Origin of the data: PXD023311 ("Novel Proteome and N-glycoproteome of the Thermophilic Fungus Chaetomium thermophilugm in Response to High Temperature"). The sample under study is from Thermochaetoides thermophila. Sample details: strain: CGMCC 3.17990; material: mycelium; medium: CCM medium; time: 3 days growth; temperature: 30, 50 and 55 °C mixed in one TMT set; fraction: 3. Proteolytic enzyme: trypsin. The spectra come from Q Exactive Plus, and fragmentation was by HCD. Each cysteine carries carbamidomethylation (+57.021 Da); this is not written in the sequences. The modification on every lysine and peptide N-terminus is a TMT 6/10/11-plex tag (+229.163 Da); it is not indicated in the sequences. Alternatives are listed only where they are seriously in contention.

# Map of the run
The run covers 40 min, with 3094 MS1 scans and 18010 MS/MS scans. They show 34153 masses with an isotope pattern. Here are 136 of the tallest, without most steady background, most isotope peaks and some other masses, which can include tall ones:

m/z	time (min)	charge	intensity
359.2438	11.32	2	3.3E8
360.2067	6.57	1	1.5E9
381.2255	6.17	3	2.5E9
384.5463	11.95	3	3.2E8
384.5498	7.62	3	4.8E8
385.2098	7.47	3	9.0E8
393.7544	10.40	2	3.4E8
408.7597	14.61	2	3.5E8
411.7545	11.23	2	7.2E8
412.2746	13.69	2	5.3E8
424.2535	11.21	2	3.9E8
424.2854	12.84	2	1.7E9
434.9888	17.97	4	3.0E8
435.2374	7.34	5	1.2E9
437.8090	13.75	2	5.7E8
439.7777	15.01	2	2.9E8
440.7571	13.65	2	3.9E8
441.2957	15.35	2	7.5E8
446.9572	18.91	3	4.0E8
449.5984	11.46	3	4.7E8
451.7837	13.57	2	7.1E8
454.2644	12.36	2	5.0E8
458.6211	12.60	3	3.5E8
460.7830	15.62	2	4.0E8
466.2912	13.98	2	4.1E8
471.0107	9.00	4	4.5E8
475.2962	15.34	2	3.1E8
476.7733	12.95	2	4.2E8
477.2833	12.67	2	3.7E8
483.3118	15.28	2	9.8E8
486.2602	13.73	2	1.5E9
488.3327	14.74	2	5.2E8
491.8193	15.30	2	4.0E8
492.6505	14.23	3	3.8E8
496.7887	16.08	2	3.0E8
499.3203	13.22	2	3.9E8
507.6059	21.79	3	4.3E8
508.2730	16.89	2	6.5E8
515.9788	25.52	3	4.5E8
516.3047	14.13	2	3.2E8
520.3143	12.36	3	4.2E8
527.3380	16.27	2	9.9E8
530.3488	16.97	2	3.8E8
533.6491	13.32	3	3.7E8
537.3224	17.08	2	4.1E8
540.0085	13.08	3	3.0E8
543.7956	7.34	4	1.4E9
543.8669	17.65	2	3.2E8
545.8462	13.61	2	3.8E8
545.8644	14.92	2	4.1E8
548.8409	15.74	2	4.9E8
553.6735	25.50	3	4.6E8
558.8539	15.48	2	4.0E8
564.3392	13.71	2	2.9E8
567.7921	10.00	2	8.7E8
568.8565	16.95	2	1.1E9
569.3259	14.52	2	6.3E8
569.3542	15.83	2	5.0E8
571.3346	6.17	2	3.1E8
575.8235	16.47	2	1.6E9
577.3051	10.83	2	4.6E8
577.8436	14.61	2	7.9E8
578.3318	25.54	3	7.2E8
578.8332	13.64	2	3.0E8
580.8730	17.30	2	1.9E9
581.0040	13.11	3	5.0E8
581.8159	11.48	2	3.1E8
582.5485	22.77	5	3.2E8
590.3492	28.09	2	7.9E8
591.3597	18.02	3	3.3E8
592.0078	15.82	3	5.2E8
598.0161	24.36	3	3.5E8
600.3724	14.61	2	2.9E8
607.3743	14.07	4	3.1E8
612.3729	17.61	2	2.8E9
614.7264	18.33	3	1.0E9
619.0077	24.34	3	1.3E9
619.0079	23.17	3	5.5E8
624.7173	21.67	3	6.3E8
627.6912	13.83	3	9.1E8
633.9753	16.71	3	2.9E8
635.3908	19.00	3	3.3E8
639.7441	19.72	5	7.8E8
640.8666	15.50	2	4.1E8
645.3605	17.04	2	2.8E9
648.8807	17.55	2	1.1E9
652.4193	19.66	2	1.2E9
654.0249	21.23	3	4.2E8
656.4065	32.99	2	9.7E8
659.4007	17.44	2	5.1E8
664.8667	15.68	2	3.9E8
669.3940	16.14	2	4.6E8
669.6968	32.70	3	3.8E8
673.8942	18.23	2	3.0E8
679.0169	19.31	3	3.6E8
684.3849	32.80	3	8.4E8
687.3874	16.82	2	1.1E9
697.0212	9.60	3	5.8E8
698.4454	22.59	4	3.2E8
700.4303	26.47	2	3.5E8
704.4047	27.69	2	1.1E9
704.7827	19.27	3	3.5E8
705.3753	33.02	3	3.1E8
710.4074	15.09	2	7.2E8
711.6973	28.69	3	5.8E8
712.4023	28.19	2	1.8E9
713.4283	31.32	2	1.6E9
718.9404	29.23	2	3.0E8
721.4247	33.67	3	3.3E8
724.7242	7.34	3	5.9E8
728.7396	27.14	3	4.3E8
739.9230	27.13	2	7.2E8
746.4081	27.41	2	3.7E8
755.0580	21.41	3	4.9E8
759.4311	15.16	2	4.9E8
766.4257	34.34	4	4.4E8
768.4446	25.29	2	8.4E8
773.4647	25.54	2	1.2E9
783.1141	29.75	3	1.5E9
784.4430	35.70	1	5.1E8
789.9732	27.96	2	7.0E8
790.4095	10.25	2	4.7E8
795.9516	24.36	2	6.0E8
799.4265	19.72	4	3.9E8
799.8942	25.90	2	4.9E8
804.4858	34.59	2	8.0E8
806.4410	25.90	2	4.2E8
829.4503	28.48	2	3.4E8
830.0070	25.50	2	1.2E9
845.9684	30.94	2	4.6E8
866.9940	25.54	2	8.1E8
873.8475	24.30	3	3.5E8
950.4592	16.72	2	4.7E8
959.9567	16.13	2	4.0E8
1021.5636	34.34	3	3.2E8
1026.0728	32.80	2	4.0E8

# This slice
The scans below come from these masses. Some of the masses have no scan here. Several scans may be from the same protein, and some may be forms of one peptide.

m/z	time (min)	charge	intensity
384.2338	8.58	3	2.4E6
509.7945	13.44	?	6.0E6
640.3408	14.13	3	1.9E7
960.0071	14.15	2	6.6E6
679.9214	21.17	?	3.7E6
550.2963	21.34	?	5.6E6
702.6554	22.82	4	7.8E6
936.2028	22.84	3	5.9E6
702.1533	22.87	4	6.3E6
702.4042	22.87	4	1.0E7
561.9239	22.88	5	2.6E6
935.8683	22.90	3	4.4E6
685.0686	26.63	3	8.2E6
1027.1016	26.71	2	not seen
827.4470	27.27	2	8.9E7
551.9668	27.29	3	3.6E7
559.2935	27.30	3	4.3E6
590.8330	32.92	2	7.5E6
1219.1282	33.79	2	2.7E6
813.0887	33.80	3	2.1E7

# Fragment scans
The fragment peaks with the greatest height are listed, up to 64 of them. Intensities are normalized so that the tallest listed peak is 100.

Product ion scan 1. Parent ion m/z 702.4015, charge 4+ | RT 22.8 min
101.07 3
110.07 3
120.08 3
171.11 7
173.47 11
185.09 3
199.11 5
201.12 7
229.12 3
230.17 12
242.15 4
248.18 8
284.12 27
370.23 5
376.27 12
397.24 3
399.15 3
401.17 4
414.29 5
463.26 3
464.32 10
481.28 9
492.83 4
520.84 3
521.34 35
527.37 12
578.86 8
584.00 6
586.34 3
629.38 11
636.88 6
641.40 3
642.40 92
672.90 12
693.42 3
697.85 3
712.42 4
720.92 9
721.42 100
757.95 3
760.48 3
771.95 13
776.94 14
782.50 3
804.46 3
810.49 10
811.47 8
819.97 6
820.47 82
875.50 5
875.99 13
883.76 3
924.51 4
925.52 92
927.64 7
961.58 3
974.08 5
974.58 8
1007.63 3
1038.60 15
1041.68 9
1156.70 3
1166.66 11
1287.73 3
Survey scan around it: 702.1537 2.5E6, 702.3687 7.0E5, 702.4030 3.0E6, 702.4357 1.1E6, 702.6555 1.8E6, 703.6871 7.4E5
Peak labels: {"376.27": "y1", "927.64": "y4", "464.32": "y4++", "492.83": "y5++", "1041.68": "y6", "521.34": "y6++", "1156.70": "y7", "578.86": "y7++", "629.38": "y8++", "672.90": "y9++", "721.42": "y10++", "481.28": "y10+++", "771.95": "y11++", "820.47": "y12++", "414.29": "b2", "527.37": "b3", "642.40": "b4", "810.49": "b6", "925.52": "b7", "1038.60": "b8", "1166.66": "b9", "712.42": "y10-H2O++", "811.47": "y12-H2O++", "875.50": "y13-H2O++", "875.99": "y13-NH3++", "782.50": "a6", "171.11": "internal PT-CO", "185.09": "internal PS", "199.11": "internal PT", "201.12": "internal LD-CO", "229.12": "internal LD", "242.15": "internal IQ", "284.12": "internal DPA", "399.15": "internal DPAD", "401.17": "internal PSTD", "101.07": "Imm-Q", "230.17": "intact tag"}
Interpretation: ALLDPADIQPTPSTDGGPPKK via the M+1 peak - 99%

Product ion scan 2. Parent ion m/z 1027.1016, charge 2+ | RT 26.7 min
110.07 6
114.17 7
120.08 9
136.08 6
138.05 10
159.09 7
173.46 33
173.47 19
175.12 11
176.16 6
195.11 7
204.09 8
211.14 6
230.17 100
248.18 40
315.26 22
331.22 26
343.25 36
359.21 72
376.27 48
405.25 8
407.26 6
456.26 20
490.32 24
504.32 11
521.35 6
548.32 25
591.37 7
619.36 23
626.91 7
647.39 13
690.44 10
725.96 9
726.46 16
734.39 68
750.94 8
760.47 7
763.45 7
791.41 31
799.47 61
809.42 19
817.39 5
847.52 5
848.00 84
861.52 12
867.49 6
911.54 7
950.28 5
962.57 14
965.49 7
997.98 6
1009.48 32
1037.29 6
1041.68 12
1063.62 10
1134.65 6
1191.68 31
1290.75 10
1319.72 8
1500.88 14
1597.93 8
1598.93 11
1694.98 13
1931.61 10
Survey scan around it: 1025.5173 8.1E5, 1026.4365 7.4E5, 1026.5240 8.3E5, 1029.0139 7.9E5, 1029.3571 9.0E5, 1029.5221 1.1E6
Peak labels: {"376.27": "y1", "548.32": "y3", "647.39": "y4", "760.47": "y5", "861.52": "y6", "962.57": "y7", "1063.62": "y8", "1134.65": "y9", "1191.68": "y10", "1290.75": "y11", "1500.88": "y13", "750.94": "y13++", "1597.93": "y14", "799.47": "y14++", "1694.98": "y15", "848.00": "y15++", "359.21": "b1", "456.26": "b2", "763.45": "b5", "331.22": "a1", "195.11": "internal PP", "211.14": "internal PL", "405.25": "internal PPPL", "407.26": "internal PPLV", "504.32": "internal PPPLV", "230.17": "intact tag", "1598.93": "y14 isotope"}
Interpretation: EPPPLVGATTTIVGDK - 99%

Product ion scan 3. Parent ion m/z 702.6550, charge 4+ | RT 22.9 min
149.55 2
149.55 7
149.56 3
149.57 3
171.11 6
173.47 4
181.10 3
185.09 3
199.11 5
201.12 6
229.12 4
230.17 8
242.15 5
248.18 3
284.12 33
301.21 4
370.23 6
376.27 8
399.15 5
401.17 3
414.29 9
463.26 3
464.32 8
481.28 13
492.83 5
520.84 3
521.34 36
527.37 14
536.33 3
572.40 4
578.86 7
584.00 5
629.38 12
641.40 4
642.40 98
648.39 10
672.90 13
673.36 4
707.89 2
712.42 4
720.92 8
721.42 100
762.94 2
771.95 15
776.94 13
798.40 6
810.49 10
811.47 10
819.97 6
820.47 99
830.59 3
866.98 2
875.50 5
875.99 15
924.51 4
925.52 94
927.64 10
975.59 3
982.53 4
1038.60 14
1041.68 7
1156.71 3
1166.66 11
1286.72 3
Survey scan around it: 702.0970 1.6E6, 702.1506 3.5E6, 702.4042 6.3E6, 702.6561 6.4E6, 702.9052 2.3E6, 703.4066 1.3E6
Peak labels: {"376.27": "y1", "830.59": "y3", "927.64": "y4", "464.32": "y4++", "492.83": "y5++", "1041.68": "y6", "521.34": "y6++", "1156.71": "y7", "578.86": "y7++", "629.38": "y8++", "672.90": "y9++", "721.42": "y10++", "481.28": "y10+++", "771.95": "y11++", "820.47": "y12++", "301.21": "b1", "414.29": "b2", "527.37": "b3", "642.40": "b4", "810.49": "b6", "925.52": "b7", "1038.60": "b8", "1166.66": "b9", "712.42": "y10-H2O++", "762.94": "y11-H2O++", "811.47": "y12-H2O++", "875.50": "y13-H2O++", "875.99": "y13-NH3++", "171.11": "internal PT-CO", "181.10": "internal PT-H2O", "185.09": "internal PS", "199.11": "internal PT", "201.12": "internal LD-CO", "229.12": "internal LD", "242.15": "internal IQ", "284.12": "internal DPA", "399.15": "internal DPAD", "401.17": "internal PSTD", "230.17": "intact tag"}
Interpretation: ALLDPADIQPTPSTDGGPPKK via the M+2 peak - 99%

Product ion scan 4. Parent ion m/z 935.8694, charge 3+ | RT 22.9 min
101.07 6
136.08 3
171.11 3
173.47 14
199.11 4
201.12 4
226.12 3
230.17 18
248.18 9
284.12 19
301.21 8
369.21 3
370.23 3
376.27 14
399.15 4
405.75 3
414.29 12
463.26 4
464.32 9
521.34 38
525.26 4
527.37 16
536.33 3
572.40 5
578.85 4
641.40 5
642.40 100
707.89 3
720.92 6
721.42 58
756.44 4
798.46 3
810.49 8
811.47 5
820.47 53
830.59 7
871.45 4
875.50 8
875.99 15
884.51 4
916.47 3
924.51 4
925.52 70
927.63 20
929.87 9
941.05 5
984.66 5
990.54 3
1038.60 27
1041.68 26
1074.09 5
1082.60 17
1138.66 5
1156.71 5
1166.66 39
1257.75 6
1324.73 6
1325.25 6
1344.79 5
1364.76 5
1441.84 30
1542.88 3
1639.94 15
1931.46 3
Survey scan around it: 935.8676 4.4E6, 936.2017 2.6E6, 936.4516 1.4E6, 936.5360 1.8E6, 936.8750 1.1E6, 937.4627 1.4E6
Peak labels: {"376.27": "y1", "830.59": "y3", "927.63": "y4", "464.32": "y4++", "984.66": "y5", "1041.68": "y6", "521.34": "y6++", "1156.71": "y7", "578.85": "y7++", "1257.75": "y8", "1344.79": "y9", "1441.84": "y10", "721.42": "y10++", "1542.88": "y11", "1639.94": "y12", "820.47": "y12++", "884.51": "y13++", "941.05": "y14++", "1082.60": "y17++", "301.21": "b1", "414.29": "b2", "527.37": "b3", "642.40": "b4", "810.49": "b6", "925.52": "b7", "1038.60": "b8", "1166.66": "b9", "1364.76": "b11", "811.47": "y12-H2O++", "875.50": "y13-H2O++", "875.99": "y13-NH3++", "1074.09": "y17-NH3++", "1138.66": "a9", "929.87": "precursor-H2O+++", "171.11": "internal PT-CO", "199.11": "internal PT", "226.12": "internal QP", "284.12": "internal DPA", "399.15": "internal DPAD", "525.26": "internal PADIQ", "101.07": "Imm-Q", "230.17": "intact tag"}
Interpretation: ALLDPADIQPTPSTDGGPPKK - 99%

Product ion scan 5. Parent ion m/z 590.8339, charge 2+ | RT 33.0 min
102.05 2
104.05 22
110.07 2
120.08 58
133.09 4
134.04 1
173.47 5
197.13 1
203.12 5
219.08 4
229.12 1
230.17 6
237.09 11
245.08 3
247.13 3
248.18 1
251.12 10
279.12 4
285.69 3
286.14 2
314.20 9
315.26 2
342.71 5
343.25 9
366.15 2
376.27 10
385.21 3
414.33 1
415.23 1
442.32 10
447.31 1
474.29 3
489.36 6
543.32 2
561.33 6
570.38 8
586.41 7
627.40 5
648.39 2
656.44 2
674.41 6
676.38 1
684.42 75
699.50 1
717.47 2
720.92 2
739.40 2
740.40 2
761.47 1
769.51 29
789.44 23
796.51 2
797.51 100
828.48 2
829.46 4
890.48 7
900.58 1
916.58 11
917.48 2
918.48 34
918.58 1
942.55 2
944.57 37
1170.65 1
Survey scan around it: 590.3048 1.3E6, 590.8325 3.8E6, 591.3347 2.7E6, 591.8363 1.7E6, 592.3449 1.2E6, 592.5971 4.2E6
Peak labels: {"237.09": "y2", "343.25": "b1", "442.32": "b2", "570.38": "b3", "627.40": "b4", "684.42": "b5", "797.51": "b6", "944.57": "b7", "219.08": "y2-H2O", "366.15": "y3-H2O", "315.26": "a1", "414.33": "a2", "769.51": "a6", "916.58": "a7", "251.12": "internal FM-CO", "279.12": "internal FM", "104.05": "Imm-M", "120.08": "Imm-F", "230.17": "intact tag"}
Interpretation: LVQGGLFMS - 99%

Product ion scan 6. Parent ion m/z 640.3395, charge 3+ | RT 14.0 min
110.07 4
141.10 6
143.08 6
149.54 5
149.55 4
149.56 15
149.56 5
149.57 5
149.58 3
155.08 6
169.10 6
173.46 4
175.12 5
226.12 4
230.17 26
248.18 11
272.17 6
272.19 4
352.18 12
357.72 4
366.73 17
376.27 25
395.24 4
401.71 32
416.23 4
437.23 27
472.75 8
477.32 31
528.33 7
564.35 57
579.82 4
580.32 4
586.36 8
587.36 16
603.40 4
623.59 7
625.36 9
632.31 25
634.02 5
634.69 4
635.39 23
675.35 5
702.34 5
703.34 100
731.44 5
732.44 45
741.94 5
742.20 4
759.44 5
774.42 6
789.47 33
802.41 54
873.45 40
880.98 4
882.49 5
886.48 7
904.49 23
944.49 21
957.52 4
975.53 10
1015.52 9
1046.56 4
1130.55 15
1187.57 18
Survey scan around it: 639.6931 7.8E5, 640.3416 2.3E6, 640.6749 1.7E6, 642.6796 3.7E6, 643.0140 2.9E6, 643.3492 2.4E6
Peak labels: {"376.27": "y1", "477.32": "y2", "564.35": "y3", "635.39": "y4", "732.44": "y5", "366.73": "y5++", "789.47": "y6", "395.24": "y6++", "904.49": "y7", "975.53": "y8", "1046.56": "y9", "416.23": "b2", "632.31": "b4", "703.34": "b5", "802.41": "b6", "873.45": "b7", "944.49": "b8", "1015.52": "b9", "1130.55": "b10", "1187.57": "b11", "357.72": "y5-H2O++", "886.48": "y7-H2O", "957.52": "y8-H2O", "675.35": "a5", "774.42": "a6", "141.10": "internal PA-CO", "143.08": "internal AA", "155.08": "internal GP", "169.10": "internal PA", "226.12": "internal GPA", "230.17": "intact tag"}
Interpretation: ADSEAVAAADGPASTK - 99%

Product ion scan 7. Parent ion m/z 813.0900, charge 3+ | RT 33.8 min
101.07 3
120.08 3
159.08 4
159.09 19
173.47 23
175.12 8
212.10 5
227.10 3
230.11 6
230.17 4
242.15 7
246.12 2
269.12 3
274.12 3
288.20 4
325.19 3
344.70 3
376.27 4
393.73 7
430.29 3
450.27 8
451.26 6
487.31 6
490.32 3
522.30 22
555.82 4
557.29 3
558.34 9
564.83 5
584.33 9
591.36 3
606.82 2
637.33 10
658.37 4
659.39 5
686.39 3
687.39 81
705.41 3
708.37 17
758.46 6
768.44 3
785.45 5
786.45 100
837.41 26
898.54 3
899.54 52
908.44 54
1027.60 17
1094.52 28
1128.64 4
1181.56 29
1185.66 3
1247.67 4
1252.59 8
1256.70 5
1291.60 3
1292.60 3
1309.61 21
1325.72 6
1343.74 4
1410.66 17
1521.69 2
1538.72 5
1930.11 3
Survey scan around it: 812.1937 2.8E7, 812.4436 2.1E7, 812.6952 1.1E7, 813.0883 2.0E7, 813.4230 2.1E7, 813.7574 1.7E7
Peak labels: {"175.12": "y1", "288.20": "y2", "451.26": "y3", "522.30": "y4", "637.33": "y5", "708.37": "y6", "837.41": "y7", "908.44": "y8", "1094.52": "y9", "1181.56": "y10", "1252.59": "y11", "1309.61": "y12", "1410.66": "y13", "1538.72": "y14", "430.29": "b2", "487.31": "b3", "558.34": "b4", "687.39": "b5", "786.45": "b6", "899.54": "b7", "1027.60": "b8", "1128.64": "b9", "1185.66": "b10", "1256.70": "b11", "1343.74": "b12", "1291.60": "y12-H2O", "1521.69": "y14-NH3", "768.44": "b6-H2O", "1325.72": "b12-H2O", "758.46": "a6", "159.08": "internal TG", "212.10": "internal QT-H2O", "230.11": "internal QT", "242.15": "internal IQ", "246.12": "internal SW-CO", "274.12": "internal SW", "101.07": "Imm-Q", "159.09": "Imm-W", "230.17": "intact tag", "1292.60": "y12-H2O isotope"}
Interpretation: SLGAEVIQTGASWAEADAYLR - 99%

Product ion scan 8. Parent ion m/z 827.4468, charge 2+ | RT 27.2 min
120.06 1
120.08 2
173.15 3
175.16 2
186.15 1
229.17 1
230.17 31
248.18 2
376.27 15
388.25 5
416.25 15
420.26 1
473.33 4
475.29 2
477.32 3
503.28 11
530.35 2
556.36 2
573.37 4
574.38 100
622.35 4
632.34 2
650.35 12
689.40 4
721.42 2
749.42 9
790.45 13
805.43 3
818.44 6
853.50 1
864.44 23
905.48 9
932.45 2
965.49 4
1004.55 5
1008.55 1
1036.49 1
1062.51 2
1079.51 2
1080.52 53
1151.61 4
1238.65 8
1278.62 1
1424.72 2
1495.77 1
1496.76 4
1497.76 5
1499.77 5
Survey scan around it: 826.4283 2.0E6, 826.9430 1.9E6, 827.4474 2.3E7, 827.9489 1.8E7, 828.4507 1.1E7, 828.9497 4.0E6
Peak labels: {"376.27": "y1", "477.32": "y2", "574.38": "y3", "689.40": "y4", "790.45": "y5", "905.48": "y6", "1004.55": "y7", "1151.61": "y8", "1238.65": "y9", "416.25": "b1", "503.28": "b2", "650.35": "b3", "749.42": "b4", "864.44": "b5", "965.49": "b6", "1080.52": "b7", "1278.62": "b9", "556.36": "y3-H2O", "632.34": "b3-H2O", "1062.51": "b7-H2O", "388.25": "a1", "475.29": "a2", "622.35": "a3", "721.42": "a4", "818.44": "precursor-H2O++", "120.08": "Imm-F", "230.17": "intact tag"}
Interpretation: WSFVDTDPTK - 99%

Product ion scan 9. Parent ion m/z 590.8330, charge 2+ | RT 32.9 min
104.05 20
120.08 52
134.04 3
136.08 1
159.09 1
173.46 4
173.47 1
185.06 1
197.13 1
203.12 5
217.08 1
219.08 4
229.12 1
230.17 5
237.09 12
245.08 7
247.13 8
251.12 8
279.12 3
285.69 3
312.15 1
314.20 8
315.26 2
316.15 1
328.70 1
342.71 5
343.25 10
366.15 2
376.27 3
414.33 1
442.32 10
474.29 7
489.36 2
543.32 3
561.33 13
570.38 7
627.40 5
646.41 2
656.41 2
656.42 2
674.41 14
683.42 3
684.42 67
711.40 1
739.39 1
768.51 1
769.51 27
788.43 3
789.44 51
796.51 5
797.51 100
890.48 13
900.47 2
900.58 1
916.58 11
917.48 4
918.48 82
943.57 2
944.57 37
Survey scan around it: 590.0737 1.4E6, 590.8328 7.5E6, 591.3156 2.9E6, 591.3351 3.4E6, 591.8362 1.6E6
Same precursor as scan 5 and at about the same time. The peaks in common include scan 5's b1, b2, b3, b4, b5, b6, b7 and y2.
Peak labels: {"237.09": "y2", "343.25": "b1", "442.32": "b2", "570.38": "b3", "627.40": "b4", "684.42": "b5", "797.51": "b6", "944.57": "b7", "219.08": "y2-H2O", "366.15": "y3-H2O", "315.26": "a1", "414.33": "a2", "769.51": "a6", "916.58": "a7", "251.12": "internal FM-CO", "279.12": "internal FM", "104.05": "Imm-M", "120.08": "Imm-F", "230.17": "intact tag"}
Interpretation: LVQGGLFMS - 99%

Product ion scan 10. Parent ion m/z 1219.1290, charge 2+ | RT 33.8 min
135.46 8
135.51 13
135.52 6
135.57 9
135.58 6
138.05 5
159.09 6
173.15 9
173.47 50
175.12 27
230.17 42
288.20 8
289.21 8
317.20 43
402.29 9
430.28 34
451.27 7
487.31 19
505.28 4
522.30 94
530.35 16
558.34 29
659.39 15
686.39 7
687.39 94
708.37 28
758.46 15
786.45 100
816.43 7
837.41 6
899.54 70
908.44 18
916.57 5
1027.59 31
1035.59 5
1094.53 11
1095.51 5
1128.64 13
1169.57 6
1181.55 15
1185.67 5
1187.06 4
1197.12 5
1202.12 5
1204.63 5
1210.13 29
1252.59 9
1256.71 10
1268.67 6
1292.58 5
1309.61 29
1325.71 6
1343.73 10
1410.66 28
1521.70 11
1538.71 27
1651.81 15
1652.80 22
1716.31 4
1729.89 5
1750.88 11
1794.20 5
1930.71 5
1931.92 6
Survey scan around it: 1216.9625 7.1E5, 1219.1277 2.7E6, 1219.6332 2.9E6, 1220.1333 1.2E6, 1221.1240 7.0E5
The same neutral mass as scan 7, at another charge and at about the same time. The peaks in common include that scan's y7, y8, y9, y10, y11, y12, y13 and y14.
Peak labels: {"175.12": "y1", "288.20": "y2", "451.27": "y3", "522.30": "y4", "708.37": "y6", "837.41": "y7", "908.44": "y8", "1094.53": "y9", "1181.55": "y10", "1252.59": "y11", "1309.61": "y12", "1410.66": "y13", "1538.71": "y14", "1651.81": "y15", "1750.88": "y16", "317.20": "b1", "430.28": "b2", "487.31": "b3", "558.34": "b4", "687.39": "b5", "786.45": "b6", "899.54": "b7", "1027.59": "b8", "1128.64": "b9", "1185.67": "b10", "1256.71": "b11", "1343.73": "b12", "1729.89": "b15", "505.28": "y4-NH3", "1292.58": "y12-NH3", "1521.70": "y14-NH3", "1325.71": "b12-H2O", "289.21": "a1", "402.29": "a2", "530.35": "a4", "659.39": "a5", "758.46": "a6", "1210.13": "precursor-H2O++", "159.09": "Imm-W", "230.17": "intact tag", "1652.80": "y15 isotope"}
Interpretation: SLGAEVIQTGASWAEADAYLR - 99%

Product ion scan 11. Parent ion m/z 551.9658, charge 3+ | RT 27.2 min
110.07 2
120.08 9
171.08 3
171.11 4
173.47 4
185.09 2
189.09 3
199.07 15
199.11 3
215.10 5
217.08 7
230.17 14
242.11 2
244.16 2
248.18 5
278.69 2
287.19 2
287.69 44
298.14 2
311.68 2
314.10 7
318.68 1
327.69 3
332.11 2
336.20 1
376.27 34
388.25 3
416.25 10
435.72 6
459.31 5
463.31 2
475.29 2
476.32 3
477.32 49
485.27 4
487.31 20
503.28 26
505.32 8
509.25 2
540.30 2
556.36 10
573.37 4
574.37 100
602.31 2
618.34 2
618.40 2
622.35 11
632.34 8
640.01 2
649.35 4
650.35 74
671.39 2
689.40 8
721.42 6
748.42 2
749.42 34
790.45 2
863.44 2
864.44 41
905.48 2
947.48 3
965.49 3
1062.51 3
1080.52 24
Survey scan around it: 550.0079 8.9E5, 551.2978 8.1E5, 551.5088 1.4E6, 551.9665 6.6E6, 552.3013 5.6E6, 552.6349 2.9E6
Same neutral mass as scan 8, in a different charge state and at about the same time. Recurring here: that scan's b6, b7, y1, y2, y3, y4, y5 and y6.
Peak labels: {"376.27": "y1", "477.32": "y2", "574.37": "y3", "287.69": "y3++", "689.40": "y4", "790.45": "y5", "905.48": "y6", "416.25": "b1", "503.28": "b2", "650.35": "b3", "749.42": "b4", "864.44": "b5", "965.49": "b6", "1080.52": "b7", "459.31": "y2-H2O", "556.36": "y3-H2O", "278.69": "y3-H2O++", "671.39": "y4-H2O", "336.20": "y4-H2O++", "485.27": "b2-H2O", "632.34": "b3-H2O", "947.48": "b6-H2O", "1062.51": "b7-H2O", "388.25": "a1", "475.29": "a2", "622.35": "a3", "721.42": "a4", "171.11": "internal PT-CO", "189.09": "internal DT-CO", "199.07": "internal DT-H2O", "199.11": "internal PT", "215.10": "internal VD", "217.08": "internal DT", "314.10": "internal DTD-H2O", "332.11": "internal DTD", "120.08": "Imm-F", "230.17": "intact tag"}
Interpretation: WSFVDTDPTK - 99%

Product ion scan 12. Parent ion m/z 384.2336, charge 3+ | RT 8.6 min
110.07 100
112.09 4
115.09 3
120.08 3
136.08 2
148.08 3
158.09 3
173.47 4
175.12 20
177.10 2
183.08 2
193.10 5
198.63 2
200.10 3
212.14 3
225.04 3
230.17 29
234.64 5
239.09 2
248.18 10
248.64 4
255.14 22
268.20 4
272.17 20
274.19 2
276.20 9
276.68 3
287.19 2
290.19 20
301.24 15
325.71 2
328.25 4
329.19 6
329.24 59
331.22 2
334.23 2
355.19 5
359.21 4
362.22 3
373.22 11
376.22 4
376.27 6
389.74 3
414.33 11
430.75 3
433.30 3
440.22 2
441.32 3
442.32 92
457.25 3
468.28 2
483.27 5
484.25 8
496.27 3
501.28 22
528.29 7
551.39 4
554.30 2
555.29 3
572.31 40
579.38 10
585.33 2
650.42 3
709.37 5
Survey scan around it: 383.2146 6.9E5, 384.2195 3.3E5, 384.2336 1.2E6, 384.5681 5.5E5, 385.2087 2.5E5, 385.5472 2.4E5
Peak labels: {"175.12": "y1", "272.17": "y2", "373.22": "y3", "501.28": "y4", "572.31": "y5", "709.37": "y6", "355.19": "y6++", "329.24": "b1", "442.32": "b2", "579.38": "b3", "290.19": "b3++", "650.42": "b4", "325.71": "b4++", "389.74": "b5++", "158.09": "y1-NH3", "255.14": "y2-NH3", "483.27": "y4-H2O", "484.25": "y4-NH3", "554.30": "y5-H2O", "555.29": "y5-NH3", "301.24": "a1", "414.33": "a2", "551.39": "a3", "200.10": "internal AQ", "110.07": "Imm-H", "112.09": "Imm-R-NH3", "230.17": "intact tag"}
Interpretation: VIHAQTPR - 99%

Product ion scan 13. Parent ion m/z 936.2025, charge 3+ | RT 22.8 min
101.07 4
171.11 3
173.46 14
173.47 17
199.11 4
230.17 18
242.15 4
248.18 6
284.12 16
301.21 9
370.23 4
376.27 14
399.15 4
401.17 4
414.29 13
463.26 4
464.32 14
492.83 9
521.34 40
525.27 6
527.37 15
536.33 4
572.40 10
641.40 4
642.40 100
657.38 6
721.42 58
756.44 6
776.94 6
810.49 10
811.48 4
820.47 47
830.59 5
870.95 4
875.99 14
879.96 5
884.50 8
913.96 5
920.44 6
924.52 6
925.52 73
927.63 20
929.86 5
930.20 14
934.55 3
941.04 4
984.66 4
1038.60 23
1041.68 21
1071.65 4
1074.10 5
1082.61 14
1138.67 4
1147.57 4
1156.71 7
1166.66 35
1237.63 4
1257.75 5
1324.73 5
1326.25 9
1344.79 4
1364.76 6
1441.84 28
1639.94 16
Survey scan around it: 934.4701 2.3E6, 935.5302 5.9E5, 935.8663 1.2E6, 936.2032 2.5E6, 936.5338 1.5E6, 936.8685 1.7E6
Peak labels: {"376.27": "y1", "830.59": "y3", "927.63": "y4", "464.32": "y4++", "984.66": "y5", "492.83": "y5++", "1041.68": "y6", "521.34": "y6++", "1156.71": "y7", "1257.75": "y8", "1344.79": "y9", "1441.84": "y10", "721.42": "y10++", "1639.94": "y12", "820.47": "y12++", "884.50": "y13++", "941.04": "y14++", "1082.61": "y17++", "301.21": "b1", "414.29": "b2", "527.37": "b3", "642.40": "b4", "810.49": "b6", "925.52": "b7", "1038.60": "b8", "1166.66": "b9", "1364.76": "b11", "875.99": "y13-NH3++", "1074.10": "y17-NH3++", "1138.67": "a9", "929.86": "precursor-H2O+++", "930.20": "precursor-NH3+++", "171.11": "internal PT-CO", "199.11": "internal PT", "242.15": "internal IQ", "284.12": "internal DPA", "399.15": "internal DPAD", "401.17": "internal PSTD", "525.27": "internal PADIQ", "101.07": "Imm-Q", "230.17": "intact tag"}
Interpretation: ALLDPADIQPTPSTDGGPPKK via the M+1 peak - 99%

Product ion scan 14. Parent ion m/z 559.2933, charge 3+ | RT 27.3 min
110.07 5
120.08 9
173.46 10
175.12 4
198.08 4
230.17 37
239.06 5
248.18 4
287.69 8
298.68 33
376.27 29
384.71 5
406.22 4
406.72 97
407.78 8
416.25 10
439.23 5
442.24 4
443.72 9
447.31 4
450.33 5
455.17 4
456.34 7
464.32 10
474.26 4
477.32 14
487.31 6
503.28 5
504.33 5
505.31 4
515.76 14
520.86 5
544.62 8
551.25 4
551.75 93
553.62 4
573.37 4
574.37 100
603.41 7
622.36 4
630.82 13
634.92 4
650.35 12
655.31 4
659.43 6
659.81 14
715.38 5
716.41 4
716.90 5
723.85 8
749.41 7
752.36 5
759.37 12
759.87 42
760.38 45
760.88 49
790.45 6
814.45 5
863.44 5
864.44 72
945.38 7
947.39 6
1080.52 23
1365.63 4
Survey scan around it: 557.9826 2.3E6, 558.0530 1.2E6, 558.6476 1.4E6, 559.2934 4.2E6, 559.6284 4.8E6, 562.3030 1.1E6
Relative to scan 8, this peptide measures about 21.98 Da heavier. The peaks in common include that scan's b1, b2, b3, b4, b5, y1, y2 and y3.
Peak labels: {"376.27": "y1", "477.32": "y2", "574.37": "y3", "287.69": "y3++", "406.72": "y5++", "630.82": "y9++", "416.25": "b1", "503.28": "b2", "650.35": "b3", "749.41": "b4", "864.44": "b5", "622.36": "a3", "120.08": "Imm-F", "230.17": "intact tag"}
Interpretation: WSFVDTDPTK, carrying a sodium ion in place of a proton (+21.982 Da) at an undetermined site - 90%

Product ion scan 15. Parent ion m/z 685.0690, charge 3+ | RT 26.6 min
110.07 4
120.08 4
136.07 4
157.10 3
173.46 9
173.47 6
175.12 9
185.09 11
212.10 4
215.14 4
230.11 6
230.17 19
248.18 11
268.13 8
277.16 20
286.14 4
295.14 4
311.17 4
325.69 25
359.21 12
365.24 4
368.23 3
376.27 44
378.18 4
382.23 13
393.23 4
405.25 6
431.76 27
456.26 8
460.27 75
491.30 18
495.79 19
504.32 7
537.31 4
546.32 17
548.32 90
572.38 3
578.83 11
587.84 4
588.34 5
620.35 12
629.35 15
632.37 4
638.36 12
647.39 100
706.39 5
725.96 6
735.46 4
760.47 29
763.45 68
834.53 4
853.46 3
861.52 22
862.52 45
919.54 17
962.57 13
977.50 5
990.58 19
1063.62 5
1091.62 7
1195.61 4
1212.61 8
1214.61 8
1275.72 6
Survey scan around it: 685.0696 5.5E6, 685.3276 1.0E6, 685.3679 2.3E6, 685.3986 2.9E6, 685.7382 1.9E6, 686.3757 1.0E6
Same neutral mass as scan 2, in a different charge state and at about the same time. Recurring here: that scan's b5, y1, y3, y4, y5, y6, y7 and y8.
Peak labels: {"376.27": "y1", "491.30": "y2", "548.32": "y3", "647.39": "y4", "760.47": "y5", "861.52": "y6", "962.57": "y7", "1063.62": "y8", "359.21": "b1", "456.26": "b2", "763.45": "b5", "862.52": "b6", "919.54": "b7", "990.58": "b8", "1091.62": "b9", "1275.72": "b11-H2O", "735.46": "a5", "834.53": "a6", "157.10": "internal VG", "212.10": "internal GAT-H2O", "215.14": "internal TI", "230.11": "internal GAT", "405.25": "internal PPPL", "504.32": "internal PPPLV", "230.17": "intact tag"}
Interpretation: EPPPLVGATTTIVGDK - 99%
Probably co-isolated: YLAEFAVGDR [z=2] - y1 175.12, b4 706.39, b5 853.46, y9 977.50, b9 1195.61

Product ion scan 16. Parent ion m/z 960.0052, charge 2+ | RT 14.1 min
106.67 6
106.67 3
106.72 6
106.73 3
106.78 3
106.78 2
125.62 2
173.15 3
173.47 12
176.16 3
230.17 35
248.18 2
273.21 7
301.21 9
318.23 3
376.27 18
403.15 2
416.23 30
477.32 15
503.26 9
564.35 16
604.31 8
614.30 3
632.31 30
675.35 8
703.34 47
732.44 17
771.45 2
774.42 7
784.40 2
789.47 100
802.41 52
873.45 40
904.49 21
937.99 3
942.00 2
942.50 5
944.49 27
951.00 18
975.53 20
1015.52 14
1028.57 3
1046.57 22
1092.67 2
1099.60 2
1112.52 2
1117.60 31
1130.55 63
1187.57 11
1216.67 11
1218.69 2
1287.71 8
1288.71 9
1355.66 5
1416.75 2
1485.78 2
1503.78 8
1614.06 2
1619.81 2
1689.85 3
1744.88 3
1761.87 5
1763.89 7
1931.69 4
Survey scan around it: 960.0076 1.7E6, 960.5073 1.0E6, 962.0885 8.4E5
The same neutral mass as scan 6, in a different charge state and at about the same time. The peaks in common include that scan's y1, y2, y3, y5, y6, y7, y8 and y9.
Peak labels: {"376.27": "y1", "477.32": "y2", "564.35": "y3", "732.44": "y5", "789.47": "y6", "904.49": "y7", "975.53": "y8", "1046.57": "y9", "1117.60": "y10", "1216.67": "y11", "1287.71": "y12", "1416.75": "y13", "1503.78": "y14", "301.21": "b1", "416.23": "b2", "503.26": "b3", "632.31": "b4", "703.34": "b5", "802.41": "b6", "873.45": "b7", "944.49": "b8", "1015.52": "b9", "1130.55": "b10", "1187.57": "b11", "1355.66": "b13", "771.45": "y6-H2O", "1099.60": "y10-H2O", "1485.78": "y14-H2O", "614.30": "b4-H2O", "784.40": "b6-H2O", "273.21": "a1", "604.31": "a4", "675.35": "a5", "774.42": "a6", "951.00": "precursor-H2O++", "403.15": "internal DSEA", "230.17": "intact tag", "1288.71": "y12 isotope"}
Interpretation: ADSEAVAAADGPASTK - 99%

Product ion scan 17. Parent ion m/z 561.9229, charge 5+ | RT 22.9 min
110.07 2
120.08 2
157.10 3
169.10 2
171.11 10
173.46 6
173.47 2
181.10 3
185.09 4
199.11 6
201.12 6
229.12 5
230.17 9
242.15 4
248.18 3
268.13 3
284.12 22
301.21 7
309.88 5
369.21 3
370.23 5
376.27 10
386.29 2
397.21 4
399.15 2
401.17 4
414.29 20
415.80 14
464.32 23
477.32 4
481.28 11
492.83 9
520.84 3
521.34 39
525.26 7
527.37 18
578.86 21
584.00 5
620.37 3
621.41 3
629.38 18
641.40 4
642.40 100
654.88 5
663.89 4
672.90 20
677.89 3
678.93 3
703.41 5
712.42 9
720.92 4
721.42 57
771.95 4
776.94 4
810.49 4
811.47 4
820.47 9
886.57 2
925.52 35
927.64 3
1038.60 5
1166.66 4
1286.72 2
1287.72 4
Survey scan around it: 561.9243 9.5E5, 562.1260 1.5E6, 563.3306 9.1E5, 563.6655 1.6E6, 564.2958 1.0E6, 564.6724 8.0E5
Same neutral mass as scan 4, in a different charge state and at about the same time. The peaks in common include that scan's b9, y1, y4, y4++, y6++, y7++, y10++ and y12++.
Peak labels: {"376.27": "y1", "415.80": "y3++", "927.64": "y4", "464.32": "y4++", "309.88": "y4+++", "492.83": "y5++", "521.34": "y6++", "578.86": "y7++", "629.38": "y8++", "672.90": "y9++", "721.42": "y10++", "481.28": "y10+++", "771.95": "y11++", "820.47": "y12++", "301.21": "b1", "414.29": "b2", "527.37": "b3", "642.40": "b4", "810.49": "b6", "925.52": "b7", "1038.60": "b8", "1166.66": "b9", "620.37": "y8-H2O++", "663.89": "y9-H2O++", "712.42": "y10-H2O++", "811.47": "y12-H2O++", "386.29": "a2", "157.10": "internal PS-CO", "169.10": "internal PA", "171.11": "internal PT-CO", "181.10": "internal PT-H2O", "185.09": "internal PS", "199.11": "internal PT", "201.12": "internal LD-CO", "229.12": "internal LD", "242.15": "internal IQ", "284.12": "internal DPA", "397.21": "internal LDPA", "399.15": "internal DPAD", "401.17": "internal PSTD", "525.26": "internal PADIQ", "230.17": "intact tag"}
Interpretation: ALLDPADIQPTPSTDGGPPKK - 99%

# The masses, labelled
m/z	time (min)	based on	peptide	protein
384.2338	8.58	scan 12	VIHAQTPR	Yeast cell wall synthesis Kre9/Knh1-like N-terminal domain-containing protein (G0SBY7)
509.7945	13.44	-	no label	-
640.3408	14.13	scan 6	ADSEAVAAADGPASTK	Putative transcription factor (G0S7M9)
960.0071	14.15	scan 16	ADSEAVAAADGPASTK	Putative transcription factor (G0S7M9)
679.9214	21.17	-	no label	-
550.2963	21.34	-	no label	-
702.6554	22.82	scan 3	ALLDPADIQPTPSTDGGPPKK via the M+2 peak	Putative transcription factor (G0S7M9)
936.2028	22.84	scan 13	ALLDPADIQPTPSTDGGPPKK via the M+1 peak	Putative transcription factor (G0S7M9)
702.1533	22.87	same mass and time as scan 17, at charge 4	ALLDPADIQPTPSTDGGPPKK	Putative transcription factor (G0S7M9)
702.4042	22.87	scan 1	ALLDPADIQPTPSTDGGPPKK via the M+1 peak	Putative transcription factor (G0S7M9)
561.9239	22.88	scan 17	ALLDPADIQPTPSTDGGPPKK	Putative transcription factor (G0S7M9)
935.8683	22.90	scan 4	ALLDPADIQPTPSTDGGPPKK	Putative transcription factor (G0S7M9)
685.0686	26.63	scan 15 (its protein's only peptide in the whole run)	EPPPLVGATTTIVGDK	Putative sporulation-related protein (G0SAT6) (rests on one peptide)
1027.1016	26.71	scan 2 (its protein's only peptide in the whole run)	EPPPLVGATTTIVGDK	Putative sporulation-related protein (G0SAT6) (rests on one peptide)
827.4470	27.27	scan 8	WSFVDTDPTK	Yeast cell wall synthesis Kre9/Knh1-like N-terminal domain-containing protein (G0SBY7)
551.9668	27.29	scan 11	WSFVDTDPTK	Yeast cell wall synthesis Kre9/Knh1-like N-terminal domain-containing protein (G0SBY7)
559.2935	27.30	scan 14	WSFVDTDPTK with a sodium ion in place of a proton (+21.982 Da); the site is not settled	Yeast cell wall synthesis Kre9/Knh1-like N-terminal domain-containing protein (G0SBY7)
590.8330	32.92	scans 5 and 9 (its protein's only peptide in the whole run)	LVQGGLFMS	Ring finger-like protein (G0S9C0) (rests on one peptide)
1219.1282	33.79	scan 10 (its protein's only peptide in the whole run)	SLGAEVIQTGASWAEADAYLR	L-serine ammonia-lyase (G0SFB8) (rests on one peptide)
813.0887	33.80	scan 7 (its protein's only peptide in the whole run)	SLGAEVIQTGASWAEADAYLR	L-serine ammonia-lyase (G0SFB8) (rests on one peptide)

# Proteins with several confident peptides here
- Scans 1, 3, 4, 6, 13, 16 and 17: 2 peptides of Putative transcription factor (CTHT_0036900, G0S7M9, Chaetomium thermophilum). These scans cover residues 156-176 and 348-363 of its 438 residues.
- Scans 8, 11, 12 and 14: 2 peptides of Yeast cell wall synthesis Kre9/Knh1-like N-terminal domain-containing protein (CTHT_0055260, G0SBY7, Chaetomium thermophilum). These scans cover residues 38-47 and 102-109 of its 219 residues.